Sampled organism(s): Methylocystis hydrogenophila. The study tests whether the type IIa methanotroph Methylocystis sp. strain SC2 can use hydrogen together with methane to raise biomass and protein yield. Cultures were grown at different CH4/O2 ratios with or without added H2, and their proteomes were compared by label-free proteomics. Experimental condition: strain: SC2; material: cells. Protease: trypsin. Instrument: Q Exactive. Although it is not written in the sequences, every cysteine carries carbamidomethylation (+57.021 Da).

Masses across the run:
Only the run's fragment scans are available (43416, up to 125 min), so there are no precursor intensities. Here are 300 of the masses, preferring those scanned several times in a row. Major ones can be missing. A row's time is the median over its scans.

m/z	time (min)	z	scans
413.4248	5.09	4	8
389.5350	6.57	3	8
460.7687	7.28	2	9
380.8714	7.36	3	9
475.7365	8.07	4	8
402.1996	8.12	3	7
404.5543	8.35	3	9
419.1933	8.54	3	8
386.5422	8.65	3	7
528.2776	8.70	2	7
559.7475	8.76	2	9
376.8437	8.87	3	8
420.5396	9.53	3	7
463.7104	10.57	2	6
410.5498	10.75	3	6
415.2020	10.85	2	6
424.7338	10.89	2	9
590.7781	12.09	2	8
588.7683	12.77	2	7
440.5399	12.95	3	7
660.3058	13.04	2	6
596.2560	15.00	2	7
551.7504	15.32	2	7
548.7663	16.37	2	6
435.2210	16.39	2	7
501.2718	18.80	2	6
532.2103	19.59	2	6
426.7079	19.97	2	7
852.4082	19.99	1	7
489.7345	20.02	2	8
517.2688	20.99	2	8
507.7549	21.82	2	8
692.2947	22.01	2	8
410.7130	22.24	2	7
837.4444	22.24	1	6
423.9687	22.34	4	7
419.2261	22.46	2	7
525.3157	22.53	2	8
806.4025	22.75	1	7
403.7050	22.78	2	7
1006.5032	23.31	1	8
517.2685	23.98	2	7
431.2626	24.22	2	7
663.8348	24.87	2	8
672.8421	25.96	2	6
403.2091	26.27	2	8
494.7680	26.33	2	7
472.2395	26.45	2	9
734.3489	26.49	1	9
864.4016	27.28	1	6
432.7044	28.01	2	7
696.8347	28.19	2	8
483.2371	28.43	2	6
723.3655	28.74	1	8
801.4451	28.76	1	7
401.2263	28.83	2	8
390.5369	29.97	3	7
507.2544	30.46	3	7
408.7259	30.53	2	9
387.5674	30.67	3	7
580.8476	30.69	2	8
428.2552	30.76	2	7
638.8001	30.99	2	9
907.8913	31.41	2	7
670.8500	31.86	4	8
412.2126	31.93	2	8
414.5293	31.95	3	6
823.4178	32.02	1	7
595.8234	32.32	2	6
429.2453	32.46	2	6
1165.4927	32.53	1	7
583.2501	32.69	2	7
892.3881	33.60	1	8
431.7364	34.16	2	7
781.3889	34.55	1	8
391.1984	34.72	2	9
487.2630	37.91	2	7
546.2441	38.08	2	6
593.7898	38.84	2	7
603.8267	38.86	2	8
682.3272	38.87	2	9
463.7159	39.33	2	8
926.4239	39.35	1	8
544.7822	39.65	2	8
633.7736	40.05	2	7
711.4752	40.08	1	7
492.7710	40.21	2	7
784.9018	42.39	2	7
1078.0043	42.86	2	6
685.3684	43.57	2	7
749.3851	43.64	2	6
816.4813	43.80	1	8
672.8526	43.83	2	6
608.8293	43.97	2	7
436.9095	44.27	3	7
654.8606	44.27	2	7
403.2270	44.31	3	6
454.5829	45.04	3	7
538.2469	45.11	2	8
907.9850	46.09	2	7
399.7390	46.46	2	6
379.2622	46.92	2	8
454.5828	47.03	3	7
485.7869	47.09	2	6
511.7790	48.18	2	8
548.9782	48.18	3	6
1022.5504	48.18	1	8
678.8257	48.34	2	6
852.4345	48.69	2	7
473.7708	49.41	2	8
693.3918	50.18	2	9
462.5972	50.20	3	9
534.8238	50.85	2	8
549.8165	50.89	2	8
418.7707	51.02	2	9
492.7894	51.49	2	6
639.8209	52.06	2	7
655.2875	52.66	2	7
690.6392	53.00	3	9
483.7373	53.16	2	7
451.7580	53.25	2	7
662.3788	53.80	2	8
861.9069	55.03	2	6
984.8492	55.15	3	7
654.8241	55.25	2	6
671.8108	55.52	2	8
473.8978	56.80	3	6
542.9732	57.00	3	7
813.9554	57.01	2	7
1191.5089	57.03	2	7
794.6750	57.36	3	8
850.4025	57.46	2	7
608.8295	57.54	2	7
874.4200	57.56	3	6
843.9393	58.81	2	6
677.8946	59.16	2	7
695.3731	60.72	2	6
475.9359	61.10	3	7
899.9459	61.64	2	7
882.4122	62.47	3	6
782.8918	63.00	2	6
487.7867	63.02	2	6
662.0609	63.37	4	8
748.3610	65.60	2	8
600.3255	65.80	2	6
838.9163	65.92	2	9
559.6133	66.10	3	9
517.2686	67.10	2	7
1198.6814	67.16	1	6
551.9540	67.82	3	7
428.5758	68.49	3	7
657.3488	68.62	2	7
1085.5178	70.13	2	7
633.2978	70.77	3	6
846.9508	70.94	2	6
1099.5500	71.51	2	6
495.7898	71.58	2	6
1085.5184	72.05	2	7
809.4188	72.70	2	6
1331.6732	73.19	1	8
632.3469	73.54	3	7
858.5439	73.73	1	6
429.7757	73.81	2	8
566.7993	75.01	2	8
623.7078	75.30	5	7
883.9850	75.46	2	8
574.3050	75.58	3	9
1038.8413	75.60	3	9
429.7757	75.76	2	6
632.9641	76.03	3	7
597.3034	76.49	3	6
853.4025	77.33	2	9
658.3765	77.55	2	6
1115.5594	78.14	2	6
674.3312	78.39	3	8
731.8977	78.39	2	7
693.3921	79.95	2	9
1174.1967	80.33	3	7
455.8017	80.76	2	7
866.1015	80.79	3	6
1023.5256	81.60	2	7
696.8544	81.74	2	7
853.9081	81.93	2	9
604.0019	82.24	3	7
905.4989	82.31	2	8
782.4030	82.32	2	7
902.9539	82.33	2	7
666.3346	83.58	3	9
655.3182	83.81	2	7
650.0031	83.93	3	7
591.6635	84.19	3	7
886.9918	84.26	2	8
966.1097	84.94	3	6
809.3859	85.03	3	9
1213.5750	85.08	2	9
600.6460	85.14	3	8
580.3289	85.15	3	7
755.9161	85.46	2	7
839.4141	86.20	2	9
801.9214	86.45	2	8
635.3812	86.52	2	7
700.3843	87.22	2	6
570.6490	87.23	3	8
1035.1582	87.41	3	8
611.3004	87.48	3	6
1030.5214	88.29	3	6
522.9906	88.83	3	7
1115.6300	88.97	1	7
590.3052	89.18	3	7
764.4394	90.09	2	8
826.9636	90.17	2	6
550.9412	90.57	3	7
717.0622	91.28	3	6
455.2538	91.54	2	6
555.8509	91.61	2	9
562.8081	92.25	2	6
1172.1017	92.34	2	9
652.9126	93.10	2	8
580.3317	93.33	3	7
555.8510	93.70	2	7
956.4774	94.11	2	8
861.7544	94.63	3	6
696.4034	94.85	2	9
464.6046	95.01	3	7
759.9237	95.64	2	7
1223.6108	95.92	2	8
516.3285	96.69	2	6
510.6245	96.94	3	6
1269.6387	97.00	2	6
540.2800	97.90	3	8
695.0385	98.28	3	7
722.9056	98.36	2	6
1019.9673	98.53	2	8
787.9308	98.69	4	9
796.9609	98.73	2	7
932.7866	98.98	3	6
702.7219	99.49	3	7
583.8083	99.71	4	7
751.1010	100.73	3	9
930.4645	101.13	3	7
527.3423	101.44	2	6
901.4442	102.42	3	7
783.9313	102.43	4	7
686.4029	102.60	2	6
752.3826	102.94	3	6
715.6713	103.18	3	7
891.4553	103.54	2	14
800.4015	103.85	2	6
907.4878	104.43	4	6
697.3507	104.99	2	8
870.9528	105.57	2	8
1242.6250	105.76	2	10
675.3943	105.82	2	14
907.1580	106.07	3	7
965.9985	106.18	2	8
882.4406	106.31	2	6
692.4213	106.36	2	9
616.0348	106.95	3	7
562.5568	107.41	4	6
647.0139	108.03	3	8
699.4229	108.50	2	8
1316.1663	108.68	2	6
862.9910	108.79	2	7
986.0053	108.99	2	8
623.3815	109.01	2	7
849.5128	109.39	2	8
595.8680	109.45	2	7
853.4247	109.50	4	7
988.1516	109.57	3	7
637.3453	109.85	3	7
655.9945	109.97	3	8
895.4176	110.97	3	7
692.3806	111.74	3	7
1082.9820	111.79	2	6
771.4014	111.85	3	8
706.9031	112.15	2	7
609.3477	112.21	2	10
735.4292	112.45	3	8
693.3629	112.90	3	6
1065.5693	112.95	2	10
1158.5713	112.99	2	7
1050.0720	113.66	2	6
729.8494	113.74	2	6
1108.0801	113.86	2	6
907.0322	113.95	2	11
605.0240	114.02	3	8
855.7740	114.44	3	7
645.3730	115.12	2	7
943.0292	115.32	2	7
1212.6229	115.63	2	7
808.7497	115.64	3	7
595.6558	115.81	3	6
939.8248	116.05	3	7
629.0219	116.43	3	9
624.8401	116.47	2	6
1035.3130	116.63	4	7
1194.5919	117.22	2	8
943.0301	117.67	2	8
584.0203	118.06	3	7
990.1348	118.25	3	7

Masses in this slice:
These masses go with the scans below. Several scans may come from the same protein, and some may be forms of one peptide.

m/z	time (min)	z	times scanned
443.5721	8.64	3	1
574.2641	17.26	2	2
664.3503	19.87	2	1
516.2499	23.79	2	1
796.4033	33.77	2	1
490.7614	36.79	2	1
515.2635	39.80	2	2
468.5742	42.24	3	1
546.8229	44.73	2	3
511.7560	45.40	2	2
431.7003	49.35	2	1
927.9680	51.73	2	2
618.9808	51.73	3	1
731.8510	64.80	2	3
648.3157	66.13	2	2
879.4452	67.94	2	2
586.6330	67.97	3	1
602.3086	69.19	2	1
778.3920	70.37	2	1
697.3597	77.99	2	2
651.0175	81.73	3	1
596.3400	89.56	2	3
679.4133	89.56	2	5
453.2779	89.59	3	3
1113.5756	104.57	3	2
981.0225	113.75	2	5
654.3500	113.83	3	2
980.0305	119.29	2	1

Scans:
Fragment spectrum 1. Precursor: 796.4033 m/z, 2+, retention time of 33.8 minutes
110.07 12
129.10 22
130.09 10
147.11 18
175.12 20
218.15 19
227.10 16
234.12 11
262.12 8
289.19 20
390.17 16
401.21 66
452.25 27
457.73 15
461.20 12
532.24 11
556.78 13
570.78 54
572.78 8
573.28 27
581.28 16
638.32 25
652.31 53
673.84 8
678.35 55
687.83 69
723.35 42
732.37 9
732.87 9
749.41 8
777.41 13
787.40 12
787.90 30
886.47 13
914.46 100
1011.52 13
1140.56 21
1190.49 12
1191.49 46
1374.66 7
Suggested sequence: NFYRPVHPEYAAK
Est. probability: 95%
Other possibilities: NFYRVPHPEYAAK (prob. 5%)
These differ by one swap of neighbours.
Protein: Sulfate ABC transporter substrate-binding protein (F7D13_13500, A0ABX6EKU1, Methylocystis rosea)
Fragment annotation for the first candidate: 110.07 is imm H, 129.10 is y1-H2O, 130.09 is y1-NH3, 147.11 is y1, 218.15 is y2, 227.10 is internal PE, 234.12 is a2, 262.12 is b2, 289.19 is y3, 390.17 is internal PEY, 452.25 is y4, 457.73 is b7++, 461.20 is internal PEYA, 532.24 is internal PEYAA, 570.78 is b9++, 581.28 is b4, 652.31 is b10++, 687.83 is b11++, 723.35 is b12++, 749.41 is a6, 777.41 is b6, 787.40 is prec-H2O++, 787.90 is prec-NH3++, 886.47 is a7, 914.46 is b7, 1011.52 is b8, 1140.56 is b9, 1374.66 is b11

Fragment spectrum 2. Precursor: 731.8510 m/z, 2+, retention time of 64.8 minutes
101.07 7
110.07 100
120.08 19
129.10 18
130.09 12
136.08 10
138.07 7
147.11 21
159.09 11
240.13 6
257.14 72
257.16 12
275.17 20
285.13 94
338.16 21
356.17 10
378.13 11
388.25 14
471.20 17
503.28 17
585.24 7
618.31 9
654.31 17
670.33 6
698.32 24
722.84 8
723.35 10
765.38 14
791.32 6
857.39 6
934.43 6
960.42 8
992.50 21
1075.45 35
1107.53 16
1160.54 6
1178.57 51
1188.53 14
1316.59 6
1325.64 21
Suggested sequence: HFADGGIFDDIQK
Est. probability: 99%
Other possibilities: none in contention
Protein: Sulfate ABC transporter substrate-binding protein (F7D13_13500, A0ABX6EKU1, Methylocystis rosea)
Fragment annotation: 101.07 is imm Q, 110.07 is imm H, 120.08 is imm F, 129.10 is y1-H2O, 130.09 is y1-NH3, 147.11 is y1, 257.14 is a2, 257.16 is y2-H2O, 275.17 is y2, 285.13 is b2, 338.16 is b3-H2O, 356.17 is b3, 378.13 is internal FDD, 388.25 is y3, 471.20 is b4, 503.28 is y4, 585.24 is b6, 618.31 is y5, 670.33 is a7, 698.32 is b7, 722.84 is prec-H2O++, 723.35 is prec-H2O++ isotope, 765.38 is y6, 960.42 is b9, 992.50 is y9, 1075.45 is b10, 1107.53 is y10, 1160.54 is a11, 1178.57 is y11, 1188.53 is b11, 1316.59 is b12, 1325.64 is y12

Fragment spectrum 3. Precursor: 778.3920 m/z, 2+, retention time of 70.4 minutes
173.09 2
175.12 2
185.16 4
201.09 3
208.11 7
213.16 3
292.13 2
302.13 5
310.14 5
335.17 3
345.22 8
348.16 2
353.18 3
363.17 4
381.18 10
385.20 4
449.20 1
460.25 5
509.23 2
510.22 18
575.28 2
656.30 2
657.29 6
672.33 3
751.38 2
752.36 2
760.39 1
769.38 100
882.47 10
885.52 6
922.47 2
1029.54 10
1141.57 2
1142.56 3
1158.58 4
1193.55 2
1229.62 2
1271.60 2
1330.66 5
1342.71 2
Suggested sequence: QPTAEFLPPDDLGR
Est. probability: 99%
Other possibilities: none in contention
Protein: Cytochrome C peroxidase (EHO51_15045, A0A3G8M7I3, Methylocystis rosea)
Fragment annotation: 173.09 is internal TA, 175.12 is y1, 201.09 is internal AE, 208.11 is b2-H2O, 302.13 is internal TAE, 310.14 is b3-NH3, 345.22 is y3, 348.16 is internal AEF, 381.18 is b4-NH3, 385.20 is y7++, 449.20 is internal TAEF, 460.25 is y4, 509.23 is b5-H2O, 510.22 is b5-NH3, 575.28 is y5, 656.30 is b6-H2O, 657.29 is b6-NH3, 672.33 is y6, 751.38 is y7-H2O, 752.36 is y7-NH3, 769.38 is y7, 882.47 is y8, 1029.54 is y9, 1158.58 is y10, 1193.55 is b11-H2O, 1229.62 is y11, 1330.66 is y12

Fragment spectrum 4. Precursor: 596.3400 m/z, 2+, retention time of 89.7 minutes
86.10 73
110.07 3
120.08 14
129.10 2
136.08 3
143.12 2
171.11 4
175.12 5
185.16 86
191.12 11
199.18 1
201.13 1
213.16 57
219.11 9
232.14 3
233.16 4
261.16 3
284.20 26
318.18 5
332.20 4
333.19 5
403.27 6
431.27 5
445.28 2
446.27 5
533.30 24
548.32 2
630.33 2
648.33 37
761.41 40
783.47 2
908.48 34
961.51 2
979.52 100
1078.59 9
Suggested sequence: IVAFLDSLTGR
Est. probability: 99%
Other possibilities: none in contention
Protein: Cytochrome C peroxidase (EHO51_15045, A0A3G8M7I3, Methylocystis rosea)
Fragment annotation: 86.10 is imm L/I, 120.08 is imm F, 143.12 is internal VA-CO, 171.11 is internal VA, 175.12 is y1, 185.16 is a2, 191.12 is internal AF-CO, 201.13 is internal SL, 213.16 is b2, 219.11 is internal AF, 232.14 is y2, 233.16 is internal FL-CO, 261.16 is internal FL, 284.20 is b3, 318.18 is internal VAF, 332.20 is internal AFL, 333.19 is y3, 403.27 is a4, 431.27 is b4, 446.27 is y4, 533.30 is y5, 648.33 is y6, 761.41 is y7, 908.48 is y8, 961.51 is y9-H2O, 979.52 is y9, 1078.59 is y10

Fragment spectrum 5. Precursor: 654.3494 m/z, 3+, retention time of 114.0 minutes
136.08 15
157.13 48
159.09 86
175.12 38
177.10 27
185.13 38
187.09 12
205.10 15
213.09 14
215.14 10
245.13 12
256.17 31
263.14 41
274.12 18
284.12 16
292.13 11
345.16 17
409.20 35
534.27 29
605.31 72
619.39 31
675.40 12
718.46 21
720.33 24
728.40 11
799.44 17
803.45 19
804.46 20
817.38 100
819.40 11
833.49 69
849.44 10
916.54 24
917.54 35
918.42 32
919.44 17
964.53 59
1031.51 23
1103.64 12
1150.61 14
Suggested sequence: AIALFEATLITPDAPFDR
Est. probability: 99%
Other possibilities: none in contention
Protein: Cytochrome C peroxidase (EHO51_15045, A0A3G8M7I3, Methylocystis rosea)
Fragment annotation: 157.13 is a2, 175.12 is y1, 185.13 is b2, 213.09 is internal PD, 215.14 is internal TL, 256.17 is b3, 284.12 is internal PDA, 409.20 is y7++, 534.27 is y4, 605.31 is y5, 720.33 is y6, 799.44 is b8-H2O, 817.38 is y7, 918.42 is y8, 1031.51 is y9

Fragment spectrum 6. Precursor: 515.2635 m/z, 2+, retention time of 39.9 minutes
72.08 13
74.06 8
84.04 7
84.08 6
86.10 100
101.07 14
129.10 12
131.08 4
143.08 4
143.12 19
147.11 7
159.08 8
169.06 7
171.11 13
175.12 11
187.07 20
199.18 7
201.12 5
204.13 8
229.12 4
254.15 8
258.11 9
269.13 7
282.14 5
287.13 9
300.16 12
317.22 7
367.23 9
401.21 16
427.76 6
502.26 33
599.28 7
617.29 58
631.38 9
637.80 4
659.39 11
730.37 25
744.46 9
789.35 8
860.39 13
Suggested sequence: EGLIDTPER
Est. probability: 99%
Other possibilities: none in contention
Protein: GTP cyclohydrolase 1 (folE, A0ABX6EK81, Methylocystis rosea)
Fragment annotation: 74.06 is imm T, 84.04 is imm E-H2O, 86.10 is imm L/I, 143.12 is internal GL-CO, 159.08 is a2, 169.06 is b2-H2O, 171.11 is internal GL, 175.12 is y1, 187.07 is b2, 201.12 is internal ID-CO, 229.12 is internal ID, 282.14 is b3-H2O, 287.13 is y2-NH3, 300.16 is b3, 401.21 is y3, 502.26 is y4, 599.28 is y5-H2O, 617.29 is y5, 730.37 is y6

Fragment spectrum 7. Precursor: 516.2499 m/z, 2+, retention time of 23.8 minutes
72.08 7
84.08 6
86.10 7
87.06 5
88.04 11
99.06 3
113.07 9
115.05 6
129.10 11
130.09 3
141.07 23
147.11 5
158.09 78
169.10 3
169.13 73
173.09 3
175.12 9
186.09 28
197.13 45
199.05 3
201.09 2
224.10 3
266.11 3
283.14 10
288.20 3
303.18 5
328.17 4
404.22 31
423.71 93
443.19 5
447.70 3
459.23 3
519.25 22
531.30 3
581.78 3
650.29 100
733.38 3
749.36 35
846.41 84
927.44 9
Suggested sequence: NAPVMDTGAR
Est. probability: 99%
Other possibilities: none in contention
Protein: Sulfate ABC transporter substrate-binding protein (F7D13_13500, A0ABX6EKU1, Methylocystis rosea)
Fragment annotation: 72.08 is imm V, 87.06 is a1, 88.04 is imm D, 158.09 is a2, 169.10 is internal AP, 169.13 is internal PV-CO, 175.12 is y1, 186.09 is b2, 197.13 is internal PV, 266.11 is b3-NH3, 283.14 is b3, 303.18 is y3, 328.17 is internal PVM, 404.22 is y4, 423.71 is y8++, 443.19 is internal PVMD, 459.23 is y9++, 519.25 is y5, 650.29 is y6, 749.36 is y7, 846.41 is y8

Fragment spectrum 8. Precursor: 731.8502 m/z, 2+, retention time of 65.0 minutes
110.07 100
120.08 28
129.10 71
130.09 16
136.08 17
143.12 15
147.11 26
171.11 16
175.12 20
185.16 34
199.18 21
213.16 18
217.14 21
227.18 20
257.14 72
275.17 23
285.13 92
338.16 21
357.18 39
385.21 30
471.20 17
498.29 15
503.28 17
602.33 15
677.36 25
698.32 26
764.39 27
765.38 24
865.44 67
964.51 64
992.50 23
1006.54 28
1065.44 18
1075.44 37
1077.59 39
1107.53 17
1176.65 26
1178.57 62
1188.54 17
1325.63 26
The same precursor as scan 2 and at about the same time. The peaks in common include that scan's y1, y2, y4, y6, y9, y10, y11 and y12.
Suggested sequence: HFADGGIFDDIQK
Est. probability: 99%
Other possibilities: none in contention
Protein: Sulfate ABC transporter substrate-binding protein (F7D13_13500, A0ABX6EKU1, Methylocystis rosea)
Fragment annotation: 110.07 is imm H, 120.08 is imm F, 129.10 is y1-H2O, 130.09 is y1-NH3, 143.12 is internal GI-CO, 147.11 is y1, 171.11 is internal GI, 257.14 is a2, 275.17 is y2, 285.13 is b2, 338.16 is b3-H2O, 357.18 is internal DIQ, 471.20 is b4, 503.28 is y4, 698.32 is b7, 765.38 is y6, 992.50 is y9, 1075.44 is b10, 1107.53 is y10, 1178.57 is y11, 1188.54 is b11, 1325.63 is y12

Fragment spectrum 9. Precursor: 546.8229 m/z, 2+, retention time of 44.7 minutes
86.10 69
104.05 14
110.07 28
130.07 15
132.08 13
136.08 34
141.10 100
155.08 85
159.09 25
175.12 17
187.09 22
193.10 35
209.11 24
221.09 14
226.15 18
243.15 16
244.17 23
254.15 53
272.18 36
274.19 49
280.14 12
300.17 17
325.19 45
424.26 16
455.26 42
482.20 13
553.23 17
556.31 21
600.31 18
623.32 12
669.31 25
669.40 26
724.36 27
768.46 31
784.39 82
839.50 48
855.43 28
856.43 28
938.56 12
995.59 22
Suggested sequence: PGVAVITPNPK
Est. probability: 99%
Other possibilities: none in contention
Protein: Sulfate ABC transporter substrate-binding protein (F7D13_13500, A0ABX6EKU1, Methylocystis rosea)
Fragment annotation: 86.10 is imm L/I, 155.08 is b2, 226.15 is a3, 244.17 is y2, 254.15 is b3, 325.19 is b4, 424.26 is b5, 455.26 is y4, 556.31 is y5, 669.40 is y6, 768.46 is y7, 839.50 is y8, 938.56 is y9, 995.59 is y10

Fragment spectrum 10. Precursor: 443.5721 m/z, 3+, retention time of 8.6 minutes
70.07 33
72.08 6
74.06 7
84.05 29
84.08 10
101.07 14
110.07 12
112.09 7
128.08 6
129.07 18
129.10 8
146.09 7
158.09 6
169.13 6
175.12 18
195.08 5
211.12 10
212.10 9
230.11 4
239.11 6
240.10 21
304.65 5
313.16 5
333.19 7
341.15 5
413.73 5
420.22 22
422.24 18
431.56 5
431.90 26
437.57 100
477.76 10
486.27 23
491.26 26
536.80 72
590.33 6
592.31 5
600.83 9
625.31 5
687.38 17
Suggested sequence: QQTQRPVASSAR
Est. probability: 99%
Other possibilities: none in contention
Protein: TonB-dependent siderophore receptor (F7D13_07260, A0ABX6EGC7, Methylocystis rosea)
Fragment annotation: 70.07 is imm P, 72.08 is imm V, 74.06 is imm T, 84.05 is imm Q-NH3, 101.07 is a1, 112.09 is imm R-NH3, 158.09 is y1-NH3, 175.12 is y1, 212.10 is internal QT-H2O, 230.11 is internal QT, 239.11 is b2-H2O, 240.10 is b2-NH3, 313.16 is b5-NH3++, 333.19 is y3, 341.15 is b3-NH3, 413.73 is y8-NH3++, 420.22 is y4, 422.24 is y8++, 437.57 is prec-H2O+++, 477.76 is y9-NH3++, 486.27 is y9++, 491.26 is y5, 536.80 is y10++, 590.33 is y6, 592.31 is y11-NH3++, 600.83 is y11++, 625.31 is b5-NH3, 687.38 is y7

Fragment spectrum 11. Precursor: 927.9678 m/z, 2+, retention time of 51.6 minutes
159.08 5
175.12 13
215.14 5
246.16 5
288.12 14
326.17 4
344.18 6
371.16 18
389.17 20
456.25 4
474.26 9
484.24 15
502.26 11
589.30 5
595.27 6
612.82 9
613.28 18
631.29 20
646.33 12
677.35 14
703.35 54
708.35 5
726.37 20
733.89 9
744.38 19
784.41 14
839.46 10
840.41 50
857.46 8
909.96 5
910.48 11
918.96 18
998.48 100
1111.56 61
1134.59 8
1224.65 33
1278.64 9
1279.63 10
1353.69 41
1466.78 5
Suggested sequence: TGETIELLASHGGSGAQAR
Est. probability: 99%
Other possibilities: none in contention
Protein: Sulfate ABC transporter substrate-binding protein (F7D13_13500, A0ABX6EKU1, Methylocystis rosea)
Fragment annotation: 159.08 is b2, 175.12 is y1, 215.14 is internal TI, 246.16 is y2, 288.12 is b3, 326.17 is internal ETI-H2O, 344.18 is internal ETI, 371.16 is b4-H2O, 389.17 is b4, 484.24 is b5-H2O, 589.30 is y6, 612.82 is y13++, 631.29 is b6, 646.33 is y7, 703.35 is y8, 726.37 is b7-H2O, 733.89 is y15++, 744.38 is b7, 784.41 is y16++, 839.46 is b8-H2O, 840.41 is y9, 857.46 is b8, 910.48 is b9-H2O, 918.96 is prec-H2O++, 998.48 is y11, 1111.56 is y12, 1134.59 is b11-H2O, 1224.65 is y13, 1466.78 is y15

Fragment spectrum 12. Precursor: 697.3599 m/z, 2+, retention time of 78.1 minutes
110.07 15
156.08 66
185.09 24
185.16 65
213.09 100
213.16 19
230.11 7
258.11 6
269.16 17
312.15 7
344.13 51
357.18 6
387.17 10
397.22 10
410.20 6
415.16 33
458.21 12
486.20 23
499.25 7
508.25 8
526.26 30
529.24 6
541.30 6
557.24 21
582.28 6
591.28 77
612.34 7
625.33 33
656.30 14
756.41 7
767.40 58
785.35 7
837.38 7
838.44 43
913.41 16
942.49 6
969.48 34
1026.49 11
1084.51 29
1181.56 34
Suggested sequence: LVPDMAAAVEQIH
Est. probability: 99%
Other possibilities: none in contention
Protein: PepSY domain-containing protein (EHO51_07755, A0A3G8M5F9, Methylocystis rosea)
Fragment annotation: 110.07 is imm H, 156.08 is y1, 185.09 is internal PD-CO, 185.16 is a2, 213.09 is internal PD, 213.16 is b2, 230.11 is internal EQ-CO, 258.11 is internal EQ, 269.16 is y2, 312.15 is internal VPD, 344.13 is internal PDM, 357.18 is internal VEQ, 397.22 is y3, 415.16 is internal PDMA, 486.20 is internal PDMAA, 508.25 is y4-H2O, 526.26 is y4, 557.24 is internal PDMAAA, 582.28 is y11-H2O++, 591.28 is y11++, 625.33 is y5, 767.40 is y7, 838.44 is y8, 969.48 is y9, 1084.51 is y10, 1181.56 is y11

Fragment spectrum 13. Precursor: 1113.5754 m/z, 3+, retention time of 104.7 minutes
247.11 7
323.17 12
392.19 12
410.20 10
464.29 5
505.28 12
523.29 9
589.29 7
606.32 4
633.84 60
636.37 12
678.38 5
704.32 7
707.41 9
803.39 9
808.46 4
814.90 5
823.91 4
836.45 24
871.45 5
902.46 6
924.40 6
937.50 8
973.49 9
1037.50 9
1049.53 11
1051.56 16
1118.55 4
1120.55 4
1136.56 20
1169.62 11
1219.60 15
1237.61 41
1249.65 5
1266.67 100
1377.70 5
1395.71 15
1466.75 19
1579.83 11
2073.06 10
Suggested sequence: EFGADKFEIVTPPQSILAEPPVAVVDANADAK
Est. probability: 90%
Other possibilities: none in contention
Protein: Sulfate ABC transporter substrate-binding protein (F7D13_13500, A0ABX6EKU1, Methylocystis rosea)
Fragment annotation: 323.17 is internal PPQ, 410.20 is internal PPQS, 464.29 is internal PPVAV, 523.29 is internal PPQSI, 589.29 is y6, 633.84 is y13++, 636.37 is internal PPQSIL, 704.32 is y7, 803.39 is y8, 814.90 is b15-H2O++, 823.91 is b15++, 871.45 is b16-H2O++, 902.46 is y9, 924.40 is b8, 973.49 is y10, 1037.50 is b9, 1051.56 is y21++, 1118.55 is b10-H2O, 1136.56 is b10, 1169.62 is y12, 1219.60 is b11-H2O, 1237.61 is b11, 1249.65 is y13-NH3, 1266.67 is y13, 1377.70 is y14-H2O, 1395.71 is y14, 1466.75 is y15, 1579.83 is y16, 2073.06 is b19

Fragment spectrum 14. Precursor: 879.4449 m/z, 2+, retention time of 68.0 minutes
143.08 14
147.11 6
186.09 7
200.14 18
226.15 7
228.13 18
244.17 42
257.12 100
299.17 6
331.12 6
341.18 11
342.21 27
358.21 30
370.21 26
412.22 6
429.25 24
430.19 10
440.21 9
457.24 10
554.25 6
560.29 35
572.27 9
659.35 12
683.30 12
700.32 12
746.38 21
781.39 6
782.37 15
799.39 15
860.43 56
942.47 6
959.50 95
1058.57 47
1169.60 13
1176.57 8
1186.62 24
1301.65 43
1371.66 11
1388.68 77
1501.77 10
Suggested sequence: AANLSDQVVNSVMANPK
Est. probability: 99%
Other possibilities: none in contention
Protein: Cytochrome C peroxidase (EHO51_15045, A0A3G8M7I3, Methylocystis rosea)
Fragment annotation: 143.08 is b2, 147.11 is y1, 186.09 is internal AN, 200.14 is internal NL-CO, 226.15 is y2-H2O, 228.13 is internal NL, 244.17 is y2, 257.12 is b3, 299.17 is internal ANL, 331.12 is internal SDQ, 341.18 is y3-NH3, 342.21 is a4, 358.21 is y3, 370.21 is b4, 412.22 is y4-NH3, 429.25 is y4, 430.19 is internal NLSD, 440.21 is b5-NH3, 457.24 is b5, 554.25 is b6-H2O, 560.29 is y5, 572.27 is b6, 659.35 is y6, 683.30 is b7-NH3, 700.32 is b7, 746.38 is y7, 781.39 is b8-H2O, 782.37 is b8-NH3, 799.39 is b8, 860.43 is y8, 942.47 is y9-NH3, 959.50 is y9, 1058.57 is y10, 1169.60 is y11-NH3, 1186.62 is y11, 1301.65 is y12, 1371.66 is y13-NH3, 1388.68 is y13, 1501.77 is y14

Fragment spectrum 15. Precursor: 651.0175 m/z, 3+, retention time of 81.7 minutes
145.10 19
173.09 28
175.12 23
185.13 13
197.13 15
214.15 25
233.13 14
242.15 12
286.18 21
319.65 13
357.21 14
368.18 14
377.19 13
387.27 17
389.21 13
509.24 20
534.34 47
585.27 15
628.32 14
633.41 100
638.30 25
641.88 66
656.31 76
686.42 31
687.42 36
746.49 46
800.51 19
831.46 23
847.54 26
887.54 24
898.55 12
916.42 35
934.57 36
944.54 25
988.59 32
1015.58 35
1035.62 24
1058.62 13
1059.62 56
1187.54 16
Suggested sequence: RPNNSSPYTSTIVFLVR
Est. probability: 99%
Other possibilities: none in contention
Protein: Sulfate ABC transporter substrate-binding protein (F7D13_13500, A0ABX6EKU1, Methylocystis rosea)
Fragment annotation: 175.12 is y1, 319.65 is b6-H2O++, 368.18 is b7-H2O++, 377.19 is b7++, 387.27 is y3, 509.24 is b9++, 534.34 is y4, 628.32 is a6, 633.41 is y5, 638.30 is b6-H2O, 656.31 is b6, 746.49 is y6, 847.54 is y7, 916.42 is b8, 934.57 is y8, 1035.62 is y9, 1187.54 is b11-H2O

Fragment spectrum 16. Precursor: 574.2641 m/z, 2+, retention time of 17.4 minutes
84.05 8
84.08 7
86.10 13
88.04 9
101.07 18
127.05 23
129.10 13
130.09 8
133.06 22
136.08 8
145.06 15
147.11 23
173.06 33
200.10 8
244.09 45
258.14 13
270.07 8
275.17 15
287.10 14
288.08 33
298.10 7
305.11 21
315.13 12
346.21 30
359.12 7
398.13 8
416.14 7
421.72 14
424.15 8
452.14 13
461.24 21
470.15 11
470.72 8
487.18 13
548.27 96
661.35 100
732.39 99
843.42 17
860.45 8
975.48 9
Suggested sequence: GDDQALSDAQK
Est. probability: 99%
Other possibilities: none in contention
Protein: Cytochrome C peroxidase (EHO51_15045, A0A3G8M7I3, Methylocystis rosea)
Fragment annotation: 84.05 is imm Q-NH3, 84.08 is imm K-NH3, 86.10 is imm L/I, 88.04 is imm D, 101.07 is imm Q, 129.10 is y1-H2O, 130.09 is y1-NH3, 145.06 is a2, 147.11 is y1, 173.06 is b2, 200.10 is internal QA, 244.09 is internal DQ, 258.14 is y2-NH3, 270.07 is b3-H2O, 275.17 is y2, 288.08 is b3, 315.13 is internal DQA, 346.21 is y3, 359.12 is internal DDQ, 398.13 is b4-H2O, 416.14 is b4, 421.72 is y8-H2O++, 461.24 is y4, 470.15 is b5-NH3, 487.18 is b5, 548.27 is y5, 661.35 is y6, 732.39 is y7, 843.42 is y8-NH3, 860.45 is y8, 975.48 is y9

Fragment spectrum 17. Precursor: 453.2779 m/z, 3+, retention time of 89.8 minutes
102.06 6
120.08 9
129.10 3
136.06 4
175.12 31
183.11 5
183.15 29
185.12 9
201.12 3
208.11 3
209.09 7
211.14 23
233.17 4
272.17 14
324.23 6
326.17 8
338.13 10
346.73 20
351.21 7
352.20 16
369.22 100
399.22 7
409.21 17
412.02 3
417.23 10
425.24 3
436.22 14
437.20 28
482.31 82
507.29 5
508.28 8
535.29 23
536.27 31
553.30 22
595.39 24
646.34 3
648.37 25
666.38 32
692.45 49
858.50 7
Suggested sequence: QPEVVLPILPPR
Est. probability: 99%
Other possibilities: none in contention
Protein: Cytochrome C peroxidase (EHO51_15045, A0A3G8M7I3, Methylocystis rosea)
Fragment annotation: 102.06 is imm E, 175.12 is y1, 183.15 is internal LP-CO, 185.12 is y3++, 208.11 is b2-H2O, 209.09 is b2-NH3, 211.14 is internal LP, 272.17 is y2, 324.23 is internal LPI, 326.17 is internal PEV, 338.13 is b3-NH3, 346.73 is y6++, 351.21 is y3-H2O, 352.20 is y3-NH3, 369.22 is y3, 425.24 is internal PEVV, 436.22 is b4-H2O, 437.20 is b4-NH3, 482.31 is y4, 535.29 is b5-H2O, 536.27 is b5-NH3, 553.30 is b5, 595.39 is y5, 648.37 is b6-H2O, 666.38 is b6, 692.45 is y6, 858.50 is b8-H2O

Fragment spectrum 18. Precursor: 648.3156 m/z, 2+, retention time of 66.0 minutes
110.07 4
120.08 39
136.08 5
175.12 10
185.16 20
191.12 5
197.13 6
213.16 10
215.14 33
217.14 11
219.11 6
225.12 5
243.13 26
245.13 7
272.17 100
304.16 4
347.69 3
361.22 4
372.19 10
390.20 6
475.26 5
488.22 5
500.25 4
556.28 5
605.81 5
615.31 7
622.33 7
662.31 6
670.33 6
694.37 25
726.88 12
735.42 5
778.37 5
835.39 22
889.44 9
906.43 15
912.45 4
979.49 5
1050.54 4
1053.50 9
Suggested sequence: ELFAGYEVDPR
Est. probability: 99%
Other possibilities: none in contention
Protein: GTP cyclohydrolase 1 (folE, A0ABX6EK81, Methylocystis rosea)
Fragment annotation: 120.08 is imm F, 136.08 is imm Y, 175.12 is y1, 191.12 is internal FA-CO, 215.14 is a2, 219.11 is internal FA, 225.12 is b2-H2O, 243.13 is b2, 272.17 is y2, 372.19 is b3-H2O, 390.20 is b3, 500.25 is b5-H2O, 615.31 is y5, 778.37 is y6, 835.39 is y7, 906.43 is y8, 1053.50 is y9

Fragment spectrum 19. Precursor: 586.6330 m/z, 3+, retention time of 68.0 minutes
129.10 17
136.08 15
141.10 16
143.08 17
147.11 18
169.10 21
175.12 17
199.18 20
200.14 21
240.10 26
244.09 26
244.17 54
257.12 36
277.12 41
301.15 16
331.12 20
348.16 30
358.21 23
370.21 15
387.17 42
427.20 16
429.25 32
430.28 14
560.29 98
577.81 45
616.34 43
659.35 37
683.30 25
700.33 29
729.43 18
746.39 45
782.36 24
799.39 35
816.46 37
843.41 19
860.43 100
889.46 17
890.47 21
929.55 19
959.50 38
Same neutral mass as scan 14, at another charge and at about the same time. The peaks in common include scan 14's y2, y3, y4, y5, y6, y7, y8 and y9.
Suggested sequence: AANLSDQVVNSVMANPK
Est. probability: 99%
Other possibilities: none in contention
Protein: Cytochrome C peroxidase (EHO51_15045, A0A3G8M7I3, Methylocystis rosea)
Fragment annotation: 129.10 is y1-H2O, 143.08 is b2, 147.11 is y1, 240.10 is b3-NH3, 244.09 is internal DQ, 244.17 is y2, 257.12 is b3, 301.15 is internal VNS, 331.12 is internal SDQ, 358.21 is y3, 370.21 is b4, 429.25 is y4, 560.29 is y5, 659.35 is y6, 683.30 is b7-NH3, 700.33 is b7, 746.39 is y7, 782.36 is b8-NH3, 799.39 is b8, 843.41 is y8-NH3, 860.43 is y8, 959.50 is y9

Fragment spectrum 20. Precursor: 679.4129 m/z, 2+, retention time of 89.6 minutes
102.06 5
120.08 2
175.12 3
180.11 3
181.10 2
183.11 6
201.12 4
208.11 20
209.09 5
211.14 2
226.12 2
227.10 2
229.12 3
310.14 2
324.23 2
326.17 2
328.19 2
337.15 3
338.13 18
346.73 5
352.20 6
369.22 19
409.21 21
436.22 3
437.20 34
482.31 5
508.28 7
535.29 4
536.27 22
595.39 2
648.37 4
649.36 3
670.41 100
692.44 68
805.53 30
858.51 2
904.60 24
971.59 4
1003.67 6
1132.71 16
The same neutral mass as scan 17, in a different charge state and at about the same time. Recurring here: scan 17's y1, y3, y4, y5, y6 and y6++.
Suggested sequence: QPEVVLPILPPR
Est. probability: 99%
Other possibilities: none in contention
Protein: Cytochrome C peroxidase (EHO51_15045, A0A3G8M7I3, Methylocystis rosea)
Fragment annotation: 102.06 is imm E, 175.12 is y1, 201.12 is internal EV-CO, 208.11 is b2-H2O, 209.09 is b2-NH3, 211.14 is internal LP, 226.12 is b2, 227.10 is internal PE, 229.12 is internal EV, 324.23 is internal LPI, 326.17 is internal PEV, 328.19 is internal EVV, 337.15 is b3-H2O, 338.13 is b3-NH3, 346.73 is y6++, 352.20 is y3-NH3, 369.22 is y3, 436.22 is b4-H2O, 437.20 is b4-NH3, 482.31 is y4, 535.29 is b5-H2O, 536.27 is b5-NH3, 595.39 is y5, 648.37 is b6-H2O, 649.36 is b6-NH3, 670.41 is prec-H2O++, 692.44 is y6, 805.53 is y7, 858.51 is b8-H2O, 904.60 is y8, 971.59 is b9-H2O, 1003.67 is y9, 1132.71 is y10

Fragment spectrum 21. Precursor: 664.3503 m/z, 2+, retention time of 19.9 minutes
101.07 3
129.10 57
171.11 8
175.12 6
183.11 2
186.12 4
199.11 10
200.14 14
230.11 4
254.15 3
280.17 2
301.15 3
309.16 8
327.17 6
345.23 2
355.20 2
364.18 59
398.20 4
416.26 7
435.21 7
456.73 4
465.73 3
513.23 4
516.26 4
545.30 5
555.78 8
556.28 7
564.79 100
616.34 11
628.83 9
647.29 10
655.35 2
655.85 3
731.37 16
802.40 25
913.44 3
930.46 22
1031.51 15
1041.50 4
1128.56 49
Suggested sequence: AKPTQADAEAAVR
Est. probability: 99%
Other possibilities: none in contention
Protein: GTP cyclohydrolase 1 (folE, A0ABX6EK81, Methylocystis rosea)
Fragment annotation: 101.07 is imm Q, 171.11 is internal AV, 175.12 is y1, 183.11 is b2-NH3, 199.11 is internal PT, 200.14 is b2, 230.11 is internal TQ, 280.17 is b3-NH3, 301.15 is internal TQA, 309.16 is internal PTQ-H2O, 327.17 is internal PTQ, 345.23 is y3, 398.20 is internal PTQA, 416.26 is y4, 456.73 is b9++, 465.73 is y9++, 513.23 is internal PTQAD, 516.26 is y10++, 545.30 is y5, 555.78 is y11-H2O++, 556.28 is y11-NH3++, 564.79 is y11++, 616.34 is y6, 628.83 is y12++, 655.35 is prec-H2O++, 655.85 is prec-H2O++ isotope, 731.37 is y7, 802.40 is y8, 913.44 is y9-NH3, 930.46 is y9, 1031.51 is y10, 1128.56 is y11

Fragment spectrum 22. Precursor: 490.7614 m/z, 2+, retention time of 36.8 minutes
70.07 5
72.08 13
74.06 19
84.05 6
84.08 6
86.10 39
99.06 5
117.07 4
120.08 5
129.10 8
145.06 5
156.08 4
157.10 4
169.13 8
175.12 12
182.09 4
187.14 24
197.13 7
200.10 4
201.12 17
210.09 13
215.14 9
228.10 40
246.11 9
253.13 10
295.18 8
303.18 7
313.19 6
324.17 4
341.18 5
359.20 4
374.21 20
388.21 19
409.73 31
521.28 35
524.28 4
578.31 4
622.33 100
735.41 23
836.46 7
Suggested sequence: GSTITFAQR
Est. probability: 99%
Other possibilities: none in contention
Protein: Sulfate ABC transporter substrate-binding protein (F7D13_13500, A0ABX6EKU1, Methylocystis rosea)
Fragment annotation: 74.06 is imm T, 84.05 is imm Q-NH3, 86.10 is imm L/I, 117.07 is a2, 120.08 is imm F, 145.06 is b2, 175.12 is y1, 187.14 is internal TI-CO, 197.13 is internal TI-H2O, 200.10 is internal AQ, 215.14 is internal TI, 228.10 is b3-H2O, 246.11 is b3, 303.18 is y2, 341.18 is b4-H2O, 374.21 is y3, 409.73 is y7-H2O++, 521.28 is y4, 622.33 is y5, 735.41 is y6, 836.46 is y7

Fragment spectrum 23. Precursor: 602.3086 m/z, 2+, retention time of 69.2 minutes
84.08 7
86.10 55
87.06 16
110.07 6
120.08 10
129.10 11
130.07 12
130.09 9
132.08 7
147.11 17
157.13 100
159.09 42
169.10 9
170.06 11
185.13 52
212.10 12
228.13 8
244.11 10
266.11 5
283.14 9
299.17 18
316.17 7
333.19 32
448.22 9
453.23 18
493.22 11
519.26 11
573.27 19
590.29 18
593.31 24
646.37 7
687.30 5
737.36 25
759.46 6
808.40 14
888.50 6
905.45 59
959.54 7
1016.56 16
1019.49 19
Suggested sequence: AINPAFAADWK
Est. probability: 99%
Other possibilities: none in contention
Protein: Sulfate ABC transporter substrate-binding protein (F7D13_13500, A0ABX6EKU1, Methylocystis rosea)
Fragment annotation: 84.08 is imm K-NH3, 86.10 is imm L/I, 87.06 is imm N, 120.08 is imm F, 129.10 is y1-H2O, 130.09 is y1-NH3, 147.11 is y1, 157.13 is a2, 159.09 is imm W, 169.10 is internal PA, 185.13 is b2, 212.10 is internal NP, 228.13 is internal IN, 283.14 is internal NPA, 299.17 is b3, 316.17 is y2-NH3, 333.19 is y2, 448.22 is y3, 453.23 is y8++, 519.26 is y4, 573.27 is y5-NH3, 590.29 is y5, 593.31 is prec-H2O++, 737.36 is y6, 808.40 is y7, 905.45 is y8, 1019.49 is y9

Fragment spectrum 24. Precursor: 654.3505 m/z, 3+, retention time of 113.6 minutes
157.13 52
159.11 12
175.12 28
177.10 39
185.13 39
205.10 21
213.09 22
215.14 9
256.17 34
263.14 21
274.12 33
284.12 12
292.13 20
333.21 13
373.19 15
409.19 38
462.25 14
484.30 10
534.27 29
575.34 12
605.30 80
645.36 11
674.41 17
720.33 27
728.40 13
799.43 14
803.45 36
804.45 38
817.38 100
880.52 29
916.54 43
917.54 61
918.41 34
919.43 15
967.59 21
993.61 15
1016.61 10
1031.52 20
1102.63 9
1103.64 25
The same precursor as scan 5 and at about the same time. Shared peaks include that scan's b3, y1, y4, y5, y6, y7, y7++ and y9.
Suggested sequence: AIALFEATLITPDAPFDR
Est. probability: 99%
Other possibilities: none in contention
Protein: Cytochrome C peroxidase (EHO51_15045, A0A3G8M7I3, Methylocystis rosea)
Fragment annotation: 157.13 is a2, 175.12 is y1, 185.13 is b2, 213.09 is internal PD, 215.14 is internal TL, 256.17 is b3, 284.12 is internal PDA, 409.19 is y7++, 534.27 is y4, 605.30 is y5, 645.36 is b6, 720.33 is y6, 799.43 is b8-H2O, 817.38 is y7, 1031.52 is y9
Probable co-eluting peptide: GFSVLEVIESVK (2+), giving 205.10 is b2, 292.13 is b3, 333.21 is y3, 462.25 is y4, 575.34 is y5, 674.41 is y6, 803.45 is y7, 916.54 is y8, 1102.63 is y10

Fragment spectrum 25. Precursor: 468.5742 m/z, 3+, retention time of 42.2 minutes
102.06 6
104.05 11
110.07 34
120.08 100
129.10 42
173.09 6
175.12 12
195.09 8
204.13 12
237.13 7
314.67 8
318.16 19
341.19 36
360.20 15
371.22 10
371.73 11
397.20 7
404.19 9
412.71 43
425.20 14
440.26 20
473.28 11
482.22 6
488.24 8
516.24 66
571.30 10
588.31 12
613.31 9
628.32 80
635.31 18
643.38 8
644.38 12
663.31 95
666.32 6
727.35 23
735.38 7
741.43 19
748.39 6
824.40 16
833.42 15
Suggested sequence: TREEFLGMVHGK
Est. probability: 99%
Other possibilities: none in contention
Protein: GTP cyclohydrolase 1 (folE, A0ABX6EK81, Methylocystis rosea)
Fragment annotation: 102.06 is imm E, 104.05 is imm M, 110.07 is imm H, 120.08 is imm F, 129.10 is y1-H2O, 195.09 is internal HG, 204.13 is y2, 237.13 is internal VH, 314.67 is y6++, 341.19 is y3, 425.20 is internal GMVH, 440.26 is y4, 488.24 is a4, 516.24 is b4, 571.30 is y5, 628.32 is y6, 635.31 is a5, 663.31 is b5, 833.42 is b7

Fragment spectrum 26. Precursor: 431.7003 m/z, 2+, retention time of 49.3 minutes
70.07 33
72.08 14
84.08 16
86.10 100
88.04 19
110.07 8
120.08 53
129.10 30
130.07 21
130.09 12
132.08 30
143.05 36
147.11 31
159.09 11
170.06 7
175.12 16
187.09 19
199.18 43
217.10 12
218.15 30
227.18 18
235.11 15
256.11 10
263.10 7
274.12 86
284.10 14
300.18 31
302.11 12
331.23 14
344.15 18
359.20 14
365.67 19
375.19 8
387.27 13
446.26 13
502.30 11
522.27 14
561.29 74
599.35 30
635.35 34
Suggested sequence: DWDDLAK
Est. probability: 99%
Other possibilities: none in contention
Protein: Sulfate ABC transporter substrate-binding protein (F7D13_13500, A0ABX6EKU1, Methylocystis rosea)
Fragment annotation: 84.08 is imm K-NH3, 86.10 is imm L/I, 88.04 is a1, 129.10 is y1-H2O, 130.09 is y1-NH3, 147.11 is y1, 159.09 is imm W, 218.15 is y2, 274.12 is a2, 284.10 is b2-H2O, 302.11 is b2, 331.23 is y3, 344.15 is internal DDL, 365.67 is y6-NH3++, 446.26 is y4, 561.29 is y5

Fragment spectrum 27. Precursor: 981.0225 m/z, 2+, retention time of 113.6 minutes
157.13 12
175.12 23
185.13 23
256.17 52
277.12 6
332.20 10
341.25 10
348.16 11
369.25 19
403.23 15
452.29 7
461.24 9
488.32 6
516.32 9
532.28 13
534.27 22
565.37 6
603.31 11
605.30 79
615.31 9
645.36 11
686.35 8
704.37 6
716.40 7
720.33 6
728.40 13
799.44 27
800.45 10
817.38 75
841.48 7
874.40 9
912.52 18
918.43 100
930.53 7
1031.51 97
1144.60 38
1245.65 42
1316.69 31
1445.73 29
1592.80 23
Same neutral mass as scan 24, in a different charge state and at about the same time. Shared peaks include that scan's b3, b6, y1, y4, y5, y6, y7 and y9.
Suggested sequence: AIALFEATLITPDAPFDR
Est. probability: 99%
Other possibilities: none in contention
Protein: Cytochrome C peroxidase (EHO51_15045, A0A3G8M7I3, Methylocystis rosea)
Fragment annotation: 157.13 is a2, 175.12 is y1, 185.13 is b2, 256.17 is b3, 277.12 is internal FE, 332.20 is internal ALF, 341.25 is a4, 348.16 is internal FEA, 369.25 is b4, 461.24 is internal ALFE, 488.32 is a5, 516.32 is b5, 534.27 is y4, 605.30 is y5, 645.36 is b6, 716.40 is b7, 720.33 is y6, 799.44 is b8-H2O, 817.38 is y7, 912.52 is b9-H2O, 918.43 is y8, 930.53 is b9, 1031.51 is y9, 1144.60 is y10, 1245.65 is y11, 1316.69 is y12, 1445.73 is y13, 1592.80 is y14

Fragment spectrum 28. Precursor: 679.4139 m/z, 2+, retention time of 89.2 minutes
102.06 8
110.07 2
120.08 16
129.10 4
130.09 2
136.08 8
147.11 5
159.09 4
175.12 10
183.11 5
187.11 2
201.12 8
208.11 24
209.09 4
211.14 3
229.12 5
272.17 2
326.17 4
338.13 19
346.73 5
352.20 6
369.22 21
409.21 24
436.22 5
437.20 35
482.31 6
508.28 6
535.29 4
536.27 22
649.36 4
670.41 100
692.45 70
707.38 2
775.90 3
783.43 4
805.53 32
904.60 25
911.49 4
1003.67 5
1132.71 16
The same neutral mass as scan 17, in a different charge state. Shared peaks include scan 17's y1, y2, y3, y4, y6 and y6++.
Suggested sequence: QPEVVLPILPPR
Est. probability: 99%
Other possibilities: none in contention
Protein: Cytochrome C peroxidase (EHO51_15045, A0A3G8M7I3, Methylocystis rosea)
Fragment annotation: 102.06 is imm E, 175.12 is y1, 201.12 is internal EV-CO, 208.11 is b2-H2O, 209.09 is b2-NH3, 211.14 is internal LP, 229.12 is internal EV, 272.17 is y2, 326.17 is internal PEV, 338.13 is b3-NH3, 346.73 is y6++, 352.20 is y3-NH3, 369.22 is y3, 436.22 is b4-H2O, 437.20 is b4-NH3, 482.31 is y4, 535.29 is b5-H2O, 536.27 is b5-NH3, 649.36 is b6-NH3, 670.41 is prec-H2O++, 692.45 is y6, 805.53 is y7, 904.60 is y8, 1003.67 is y9, 1132.71 is y10

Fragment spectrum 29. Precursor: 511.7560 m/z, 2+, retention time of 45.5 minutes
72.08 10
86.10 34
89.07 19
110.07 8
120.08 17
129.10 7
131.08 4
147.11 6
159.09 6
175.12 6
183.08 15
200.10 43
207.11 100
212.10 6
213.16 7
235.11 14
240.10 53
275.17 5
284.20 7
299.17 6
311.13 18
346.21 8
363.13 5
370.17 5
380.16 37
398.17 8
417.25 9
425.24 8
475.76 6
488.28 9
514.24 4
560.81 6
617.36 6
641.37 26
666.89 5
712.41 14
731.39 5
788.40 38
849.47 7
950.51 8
Suggested sequence: SFGGWAAAQK
Est. probability: 99%
Other possibilities: none in contention
Protein: Sulfate ABC transporter substrate-binding protein (F7D13_13500, A0ABX6EKU1, Methylocystis rosea)
Fragment annotation: 120.08 is imm F, 129.10 is y1-H2O, 147.11 is y1, 159.09 is imm W, 207.11 is a2, 235.11 is b2, 275.17 is y2, 346.21 is y3, 417.25 is y4, 488.28 is y5, 731.39 is y7, 788.40 is y8

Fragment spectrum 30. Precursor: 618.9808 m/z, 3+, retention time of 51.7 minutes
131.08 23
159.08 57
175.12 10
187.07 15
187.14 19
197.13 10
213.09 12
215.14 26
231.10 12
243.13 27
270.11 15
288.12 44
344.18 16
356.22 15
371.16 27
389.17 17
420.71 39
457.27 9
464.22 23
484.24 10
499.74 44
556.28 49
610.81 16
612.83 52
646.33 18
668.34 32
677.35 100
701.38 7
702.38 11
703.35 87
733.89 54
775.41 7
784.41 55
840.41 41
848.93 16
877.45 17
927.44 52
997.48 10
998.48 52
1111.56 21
The same neutral mass as scan 11, at another charge and at about the same time. Shared peaks include scan 11's y7, y8, y9, y11, y12, y13++, y15++ and y16++.
Suggested sequence: TGETIELLASHGGSGAQAR
Est. probability: 99%
Other possibilities: none in contention
Protein: Sulfate ABC transporter substrate-binding protein (F7D13_13500, A0ABX6EKU1, Methylocystis rosea)
Fragment annotation: 131.08 is a2, 159.08 is b2, 175.12 is y1, 187.07 is internal GE, 187.14 is internal TI-CO, 197.13 is internal TI-H2O, 213.09 is internal ET-H2O, 215.14 is internal TI, 231.10 is internal ET, 243.13 is internal IE, 270.11 is b3-H2O, 288.12 is b3, 344.18 is internal ETI, 356.22 is internal IEL, 371.16 is b4-H2O, 389.17 is b4, 420.71 is y9++, 464.22 is y10++, 484.24 is b5-H2O, 499.74 is y11++, 556.28 is y12++, 612.83 is y13++, 646.33 is y7, 703.35 is y8, 733.89 is y15++, 775.41 is y16-H2O++, 784.41 is y16++, 840.41 is y9, 848.93 is y17++, 877.45 is y18++, 927.44 is y10, 998.48 is y11, 1111.56 is y12

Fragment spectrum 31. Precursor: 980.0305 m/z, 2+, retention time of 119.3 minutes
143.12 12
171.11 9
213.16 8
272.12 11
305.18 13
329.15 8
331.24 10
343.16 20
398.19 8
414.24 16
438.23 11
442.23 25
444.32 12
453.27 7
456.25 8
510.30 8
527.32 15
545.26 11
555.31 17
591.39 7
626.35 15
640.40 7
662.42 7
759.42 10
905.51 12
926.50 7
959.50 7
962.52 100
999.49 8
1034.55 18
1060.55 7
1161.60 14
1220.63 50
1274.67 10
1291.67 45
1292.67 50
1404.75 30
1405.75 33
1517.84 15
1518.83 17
Suggested sequence: GIGDVLLAWENEAFLALK
Est. probability: 99%
Other possibilities: none in contention
Protein: Sulfate ABC transporter substrate-binding protein (F7D13_13500, A0ABX6EKU1, Methylocystis rosea)
Fragment annotation: 143.12 is a2, 171.11 is b2, 213.16 is internal VL, 272.12 is internal GDV, 331.24 is y3, 343.16 is b4, 414.24 is a5, 442.23 is b5, 444.32 is y4, 527.32 is a6, 555.31 is b6, 591.39 is y5, 662.42 is y6, 759.42 is y13++, 905.51 is y8, 1034.55 is y9, 1220.63 is y10, 1291.67 is y11, 1292.67 is y11 isotope, 1404.75 is y12, 1405.75 is y12 isotope, 1517.84 is y13

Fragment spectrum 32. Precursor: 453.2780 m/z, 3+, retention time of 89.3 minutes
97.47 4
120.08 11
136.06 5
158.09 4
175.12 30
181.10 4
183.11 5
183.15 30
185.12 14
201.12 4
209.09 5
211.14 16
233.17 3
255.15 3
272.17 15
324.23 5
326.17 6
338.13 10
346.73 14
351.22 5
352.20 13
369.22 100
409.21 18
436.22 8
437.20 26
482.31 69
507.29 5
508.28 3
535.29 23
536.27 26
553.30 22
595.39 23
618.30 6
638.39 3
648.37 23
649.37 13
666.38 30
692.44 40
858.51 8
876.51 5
Same precursor as scan 17 and at about the same time. The peaks in common include that scan's y1, y2, y3, y3++, y4, y5, y6 and y6++.
Suggested sequence: QPEVVLPILPPR
Est. probability: 99%
Other possibilities: none in contention
Protein: Cytochrome C peroxidase (EHO51_15045, A0A3G8M7I3, Methylocystis rosea)
Fragment annotation: 158.09 is y1-NH3, 175.12 is y1, 183.15 is internal LP-CO, 185.12 is y3++, 209.09 is b2-NH3, 211.14 is internal LP, 255.15 is y2-NH3, 272.17 is y2, 324.23 is internal LPI, 326.17 is internal PEV, 338.13 is b3-NH3, 346.73 is y6++, 351.22 is y3-H2O, 352.20 is y3-NH3, 369.22 is y3, 436.22 is b4-H2O, 437.20 is b4-NH3, 482.31 is y4, 535.29 is b5-H2O, 536.27 is b5-NH3, 553.30 is b5, 595.39 is y5, 638.39 is a6, 648.37 is b6-H2O, 666.38 is b6, 692.44 is y6, 858.51 is b8-H2O

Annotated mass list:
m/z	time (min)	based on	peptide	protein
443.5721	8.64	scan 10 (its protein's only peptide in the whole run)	QQTQRPVASSAR	TonB-dependent siderophore receptor (A0ABX6EGC7) (rests on one peptide)
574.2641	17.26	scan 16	GDDQALSDAQK	Cytochrome C peroxidase (A0A3G8M7I3)
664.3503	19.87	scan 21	AKPTQADAEAAVR	folE
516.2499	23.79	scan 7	NAPVMDTGAR	Sulfate ABC transporter substrate-binding protein (A0ABX6EKU1)
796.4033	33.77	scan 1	NFYRPVHPEYAAK	Sulfate ABC transporter substrate-binding protein (A0ABX6EKU1)
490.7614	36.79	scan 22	GSTITFAQR	Sulfate ABC transporter substrate-binding protein (A0ABX6EKU1)
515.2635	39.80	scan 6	EGLIDTPER	folE
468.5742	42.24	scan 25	TREEFLGMVHGK	folE
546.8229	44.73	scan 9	PGVAVITPNPK	Sulfate ABC transporter substrate-binding protein (A0ABX6EKU1)
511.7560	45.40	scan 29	SFGGWAAAQK	Sulfate ABC transporter substrate-binding protein (A0ABX6EKU1)
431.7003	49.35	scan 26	DWDDLAK	Sulfate ABC transporter substrate-binding protein (A0ABX6EKU1)
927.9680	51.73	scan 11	TGETIELLASHGGSGAQAR	Sulfate ABC transporter substrate-binding protein (A0ABX6EKU1)
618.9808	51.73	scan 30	TGETIELLASHGGSGAQAR	Sulfate ABC transporter substrate-binding protein (A0ABX6EKU1)
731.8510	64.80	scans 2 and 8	HFADGGIFDDIQK	Sulfate ABC transporter substrate-binding protein (A0ABX6EKU1)
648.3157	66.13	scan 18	ELFAGYEVDPR	folE
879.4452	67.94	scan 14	AANLSDQVVNSVMANPK	Cytochrome C peroxidase (A0A3G8M7I3)
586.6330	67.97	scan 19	AANLSDQVVNSVMANPK	Cytochrome C peroxidase (A0A3G8M7I3)
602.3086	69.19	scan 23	AINPAFAADWK	Sulfate ABC transporter substrate-binding protein (A0ABX6EKU1)
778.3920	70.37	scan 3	QPTAEFLPPDDLGR	Cytochrome C peroxidase (A0A3G8M7I3)
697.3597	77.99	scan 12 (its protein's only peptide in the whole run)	LVPDMAAAVEQIH	PepSY domain-containing protein (A0A3G8M5F9) (rests on one peptide)
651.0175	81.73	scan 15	RPNNSSPYTSTIVFLVR	Sulfate ABC transporter substrate-binding protein (A0ABX6EKU1)
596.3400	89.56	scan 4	IVAFLDSLTGR	Cytochrome C peroxidase (A0A3G8M7I3)
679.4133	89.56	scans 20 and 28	QPEVVLPILPPR	Cytochrome C peroxidase (A0A3G8M7I3)
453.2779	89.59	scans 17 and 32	QPEVVLPILPPR	Cytochrome C peroxidase (A0A3G8M7I3)
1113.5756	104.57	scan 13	EFGADKFEIVTPPQSILAEPPVAVVDANADAK	Sulfate ABC transporter substrate-binding protein (A0ABX6EKU1)
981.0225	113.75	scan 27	AIALFEATLITPDAPFDR	Cytochrome C peroxidase (A0A3G8M7I3)
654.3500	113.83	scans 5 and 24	AIALFEATLITPDAPFDR	Cytochrome C peroxidase (A0A3G8M7I3)
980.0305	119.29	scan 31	GIGDVLLAWENEAFLALK	Sulfate ABC transporter substrate-binding protein (A0ABX6EKU1)

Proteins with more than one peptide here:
- Scans 1, 2, 7, 8, 9, 11, 13, 15, 22, 23, 26, 29, 30 and 31: 12 peptides of Sulfate ABC transporter substrate-binding protein (F7D13_13500, A0ABX6EKU1, Methylocystis rosea). These scans cover residues 48-58, 61-79, 116-132, 141-158, 195-263, 288-300, 317-326 and 328-340 of its 345 residues.
- Scans 3, 4, 5, 14, 16, 17, 19, 20, 24, 27, 28 and 32: 6 peptides of Cytochrome C peroxidase (EHO51_15045, A0A3G8M7I3, Methylocystis rosea). These scans cover residues 119-135, 192-209, 213-223, 256-269 and 329-351 of its 357 residues.
- Scans 6, 18, 21 and 25: 4 peptides of GTP cyclohydrolase 1 (folE, A0ABX6EK81, Methylocystis rosea). These scans cover residues 2-14, 27-35, 42-52 and 179-190 of its 190 residues.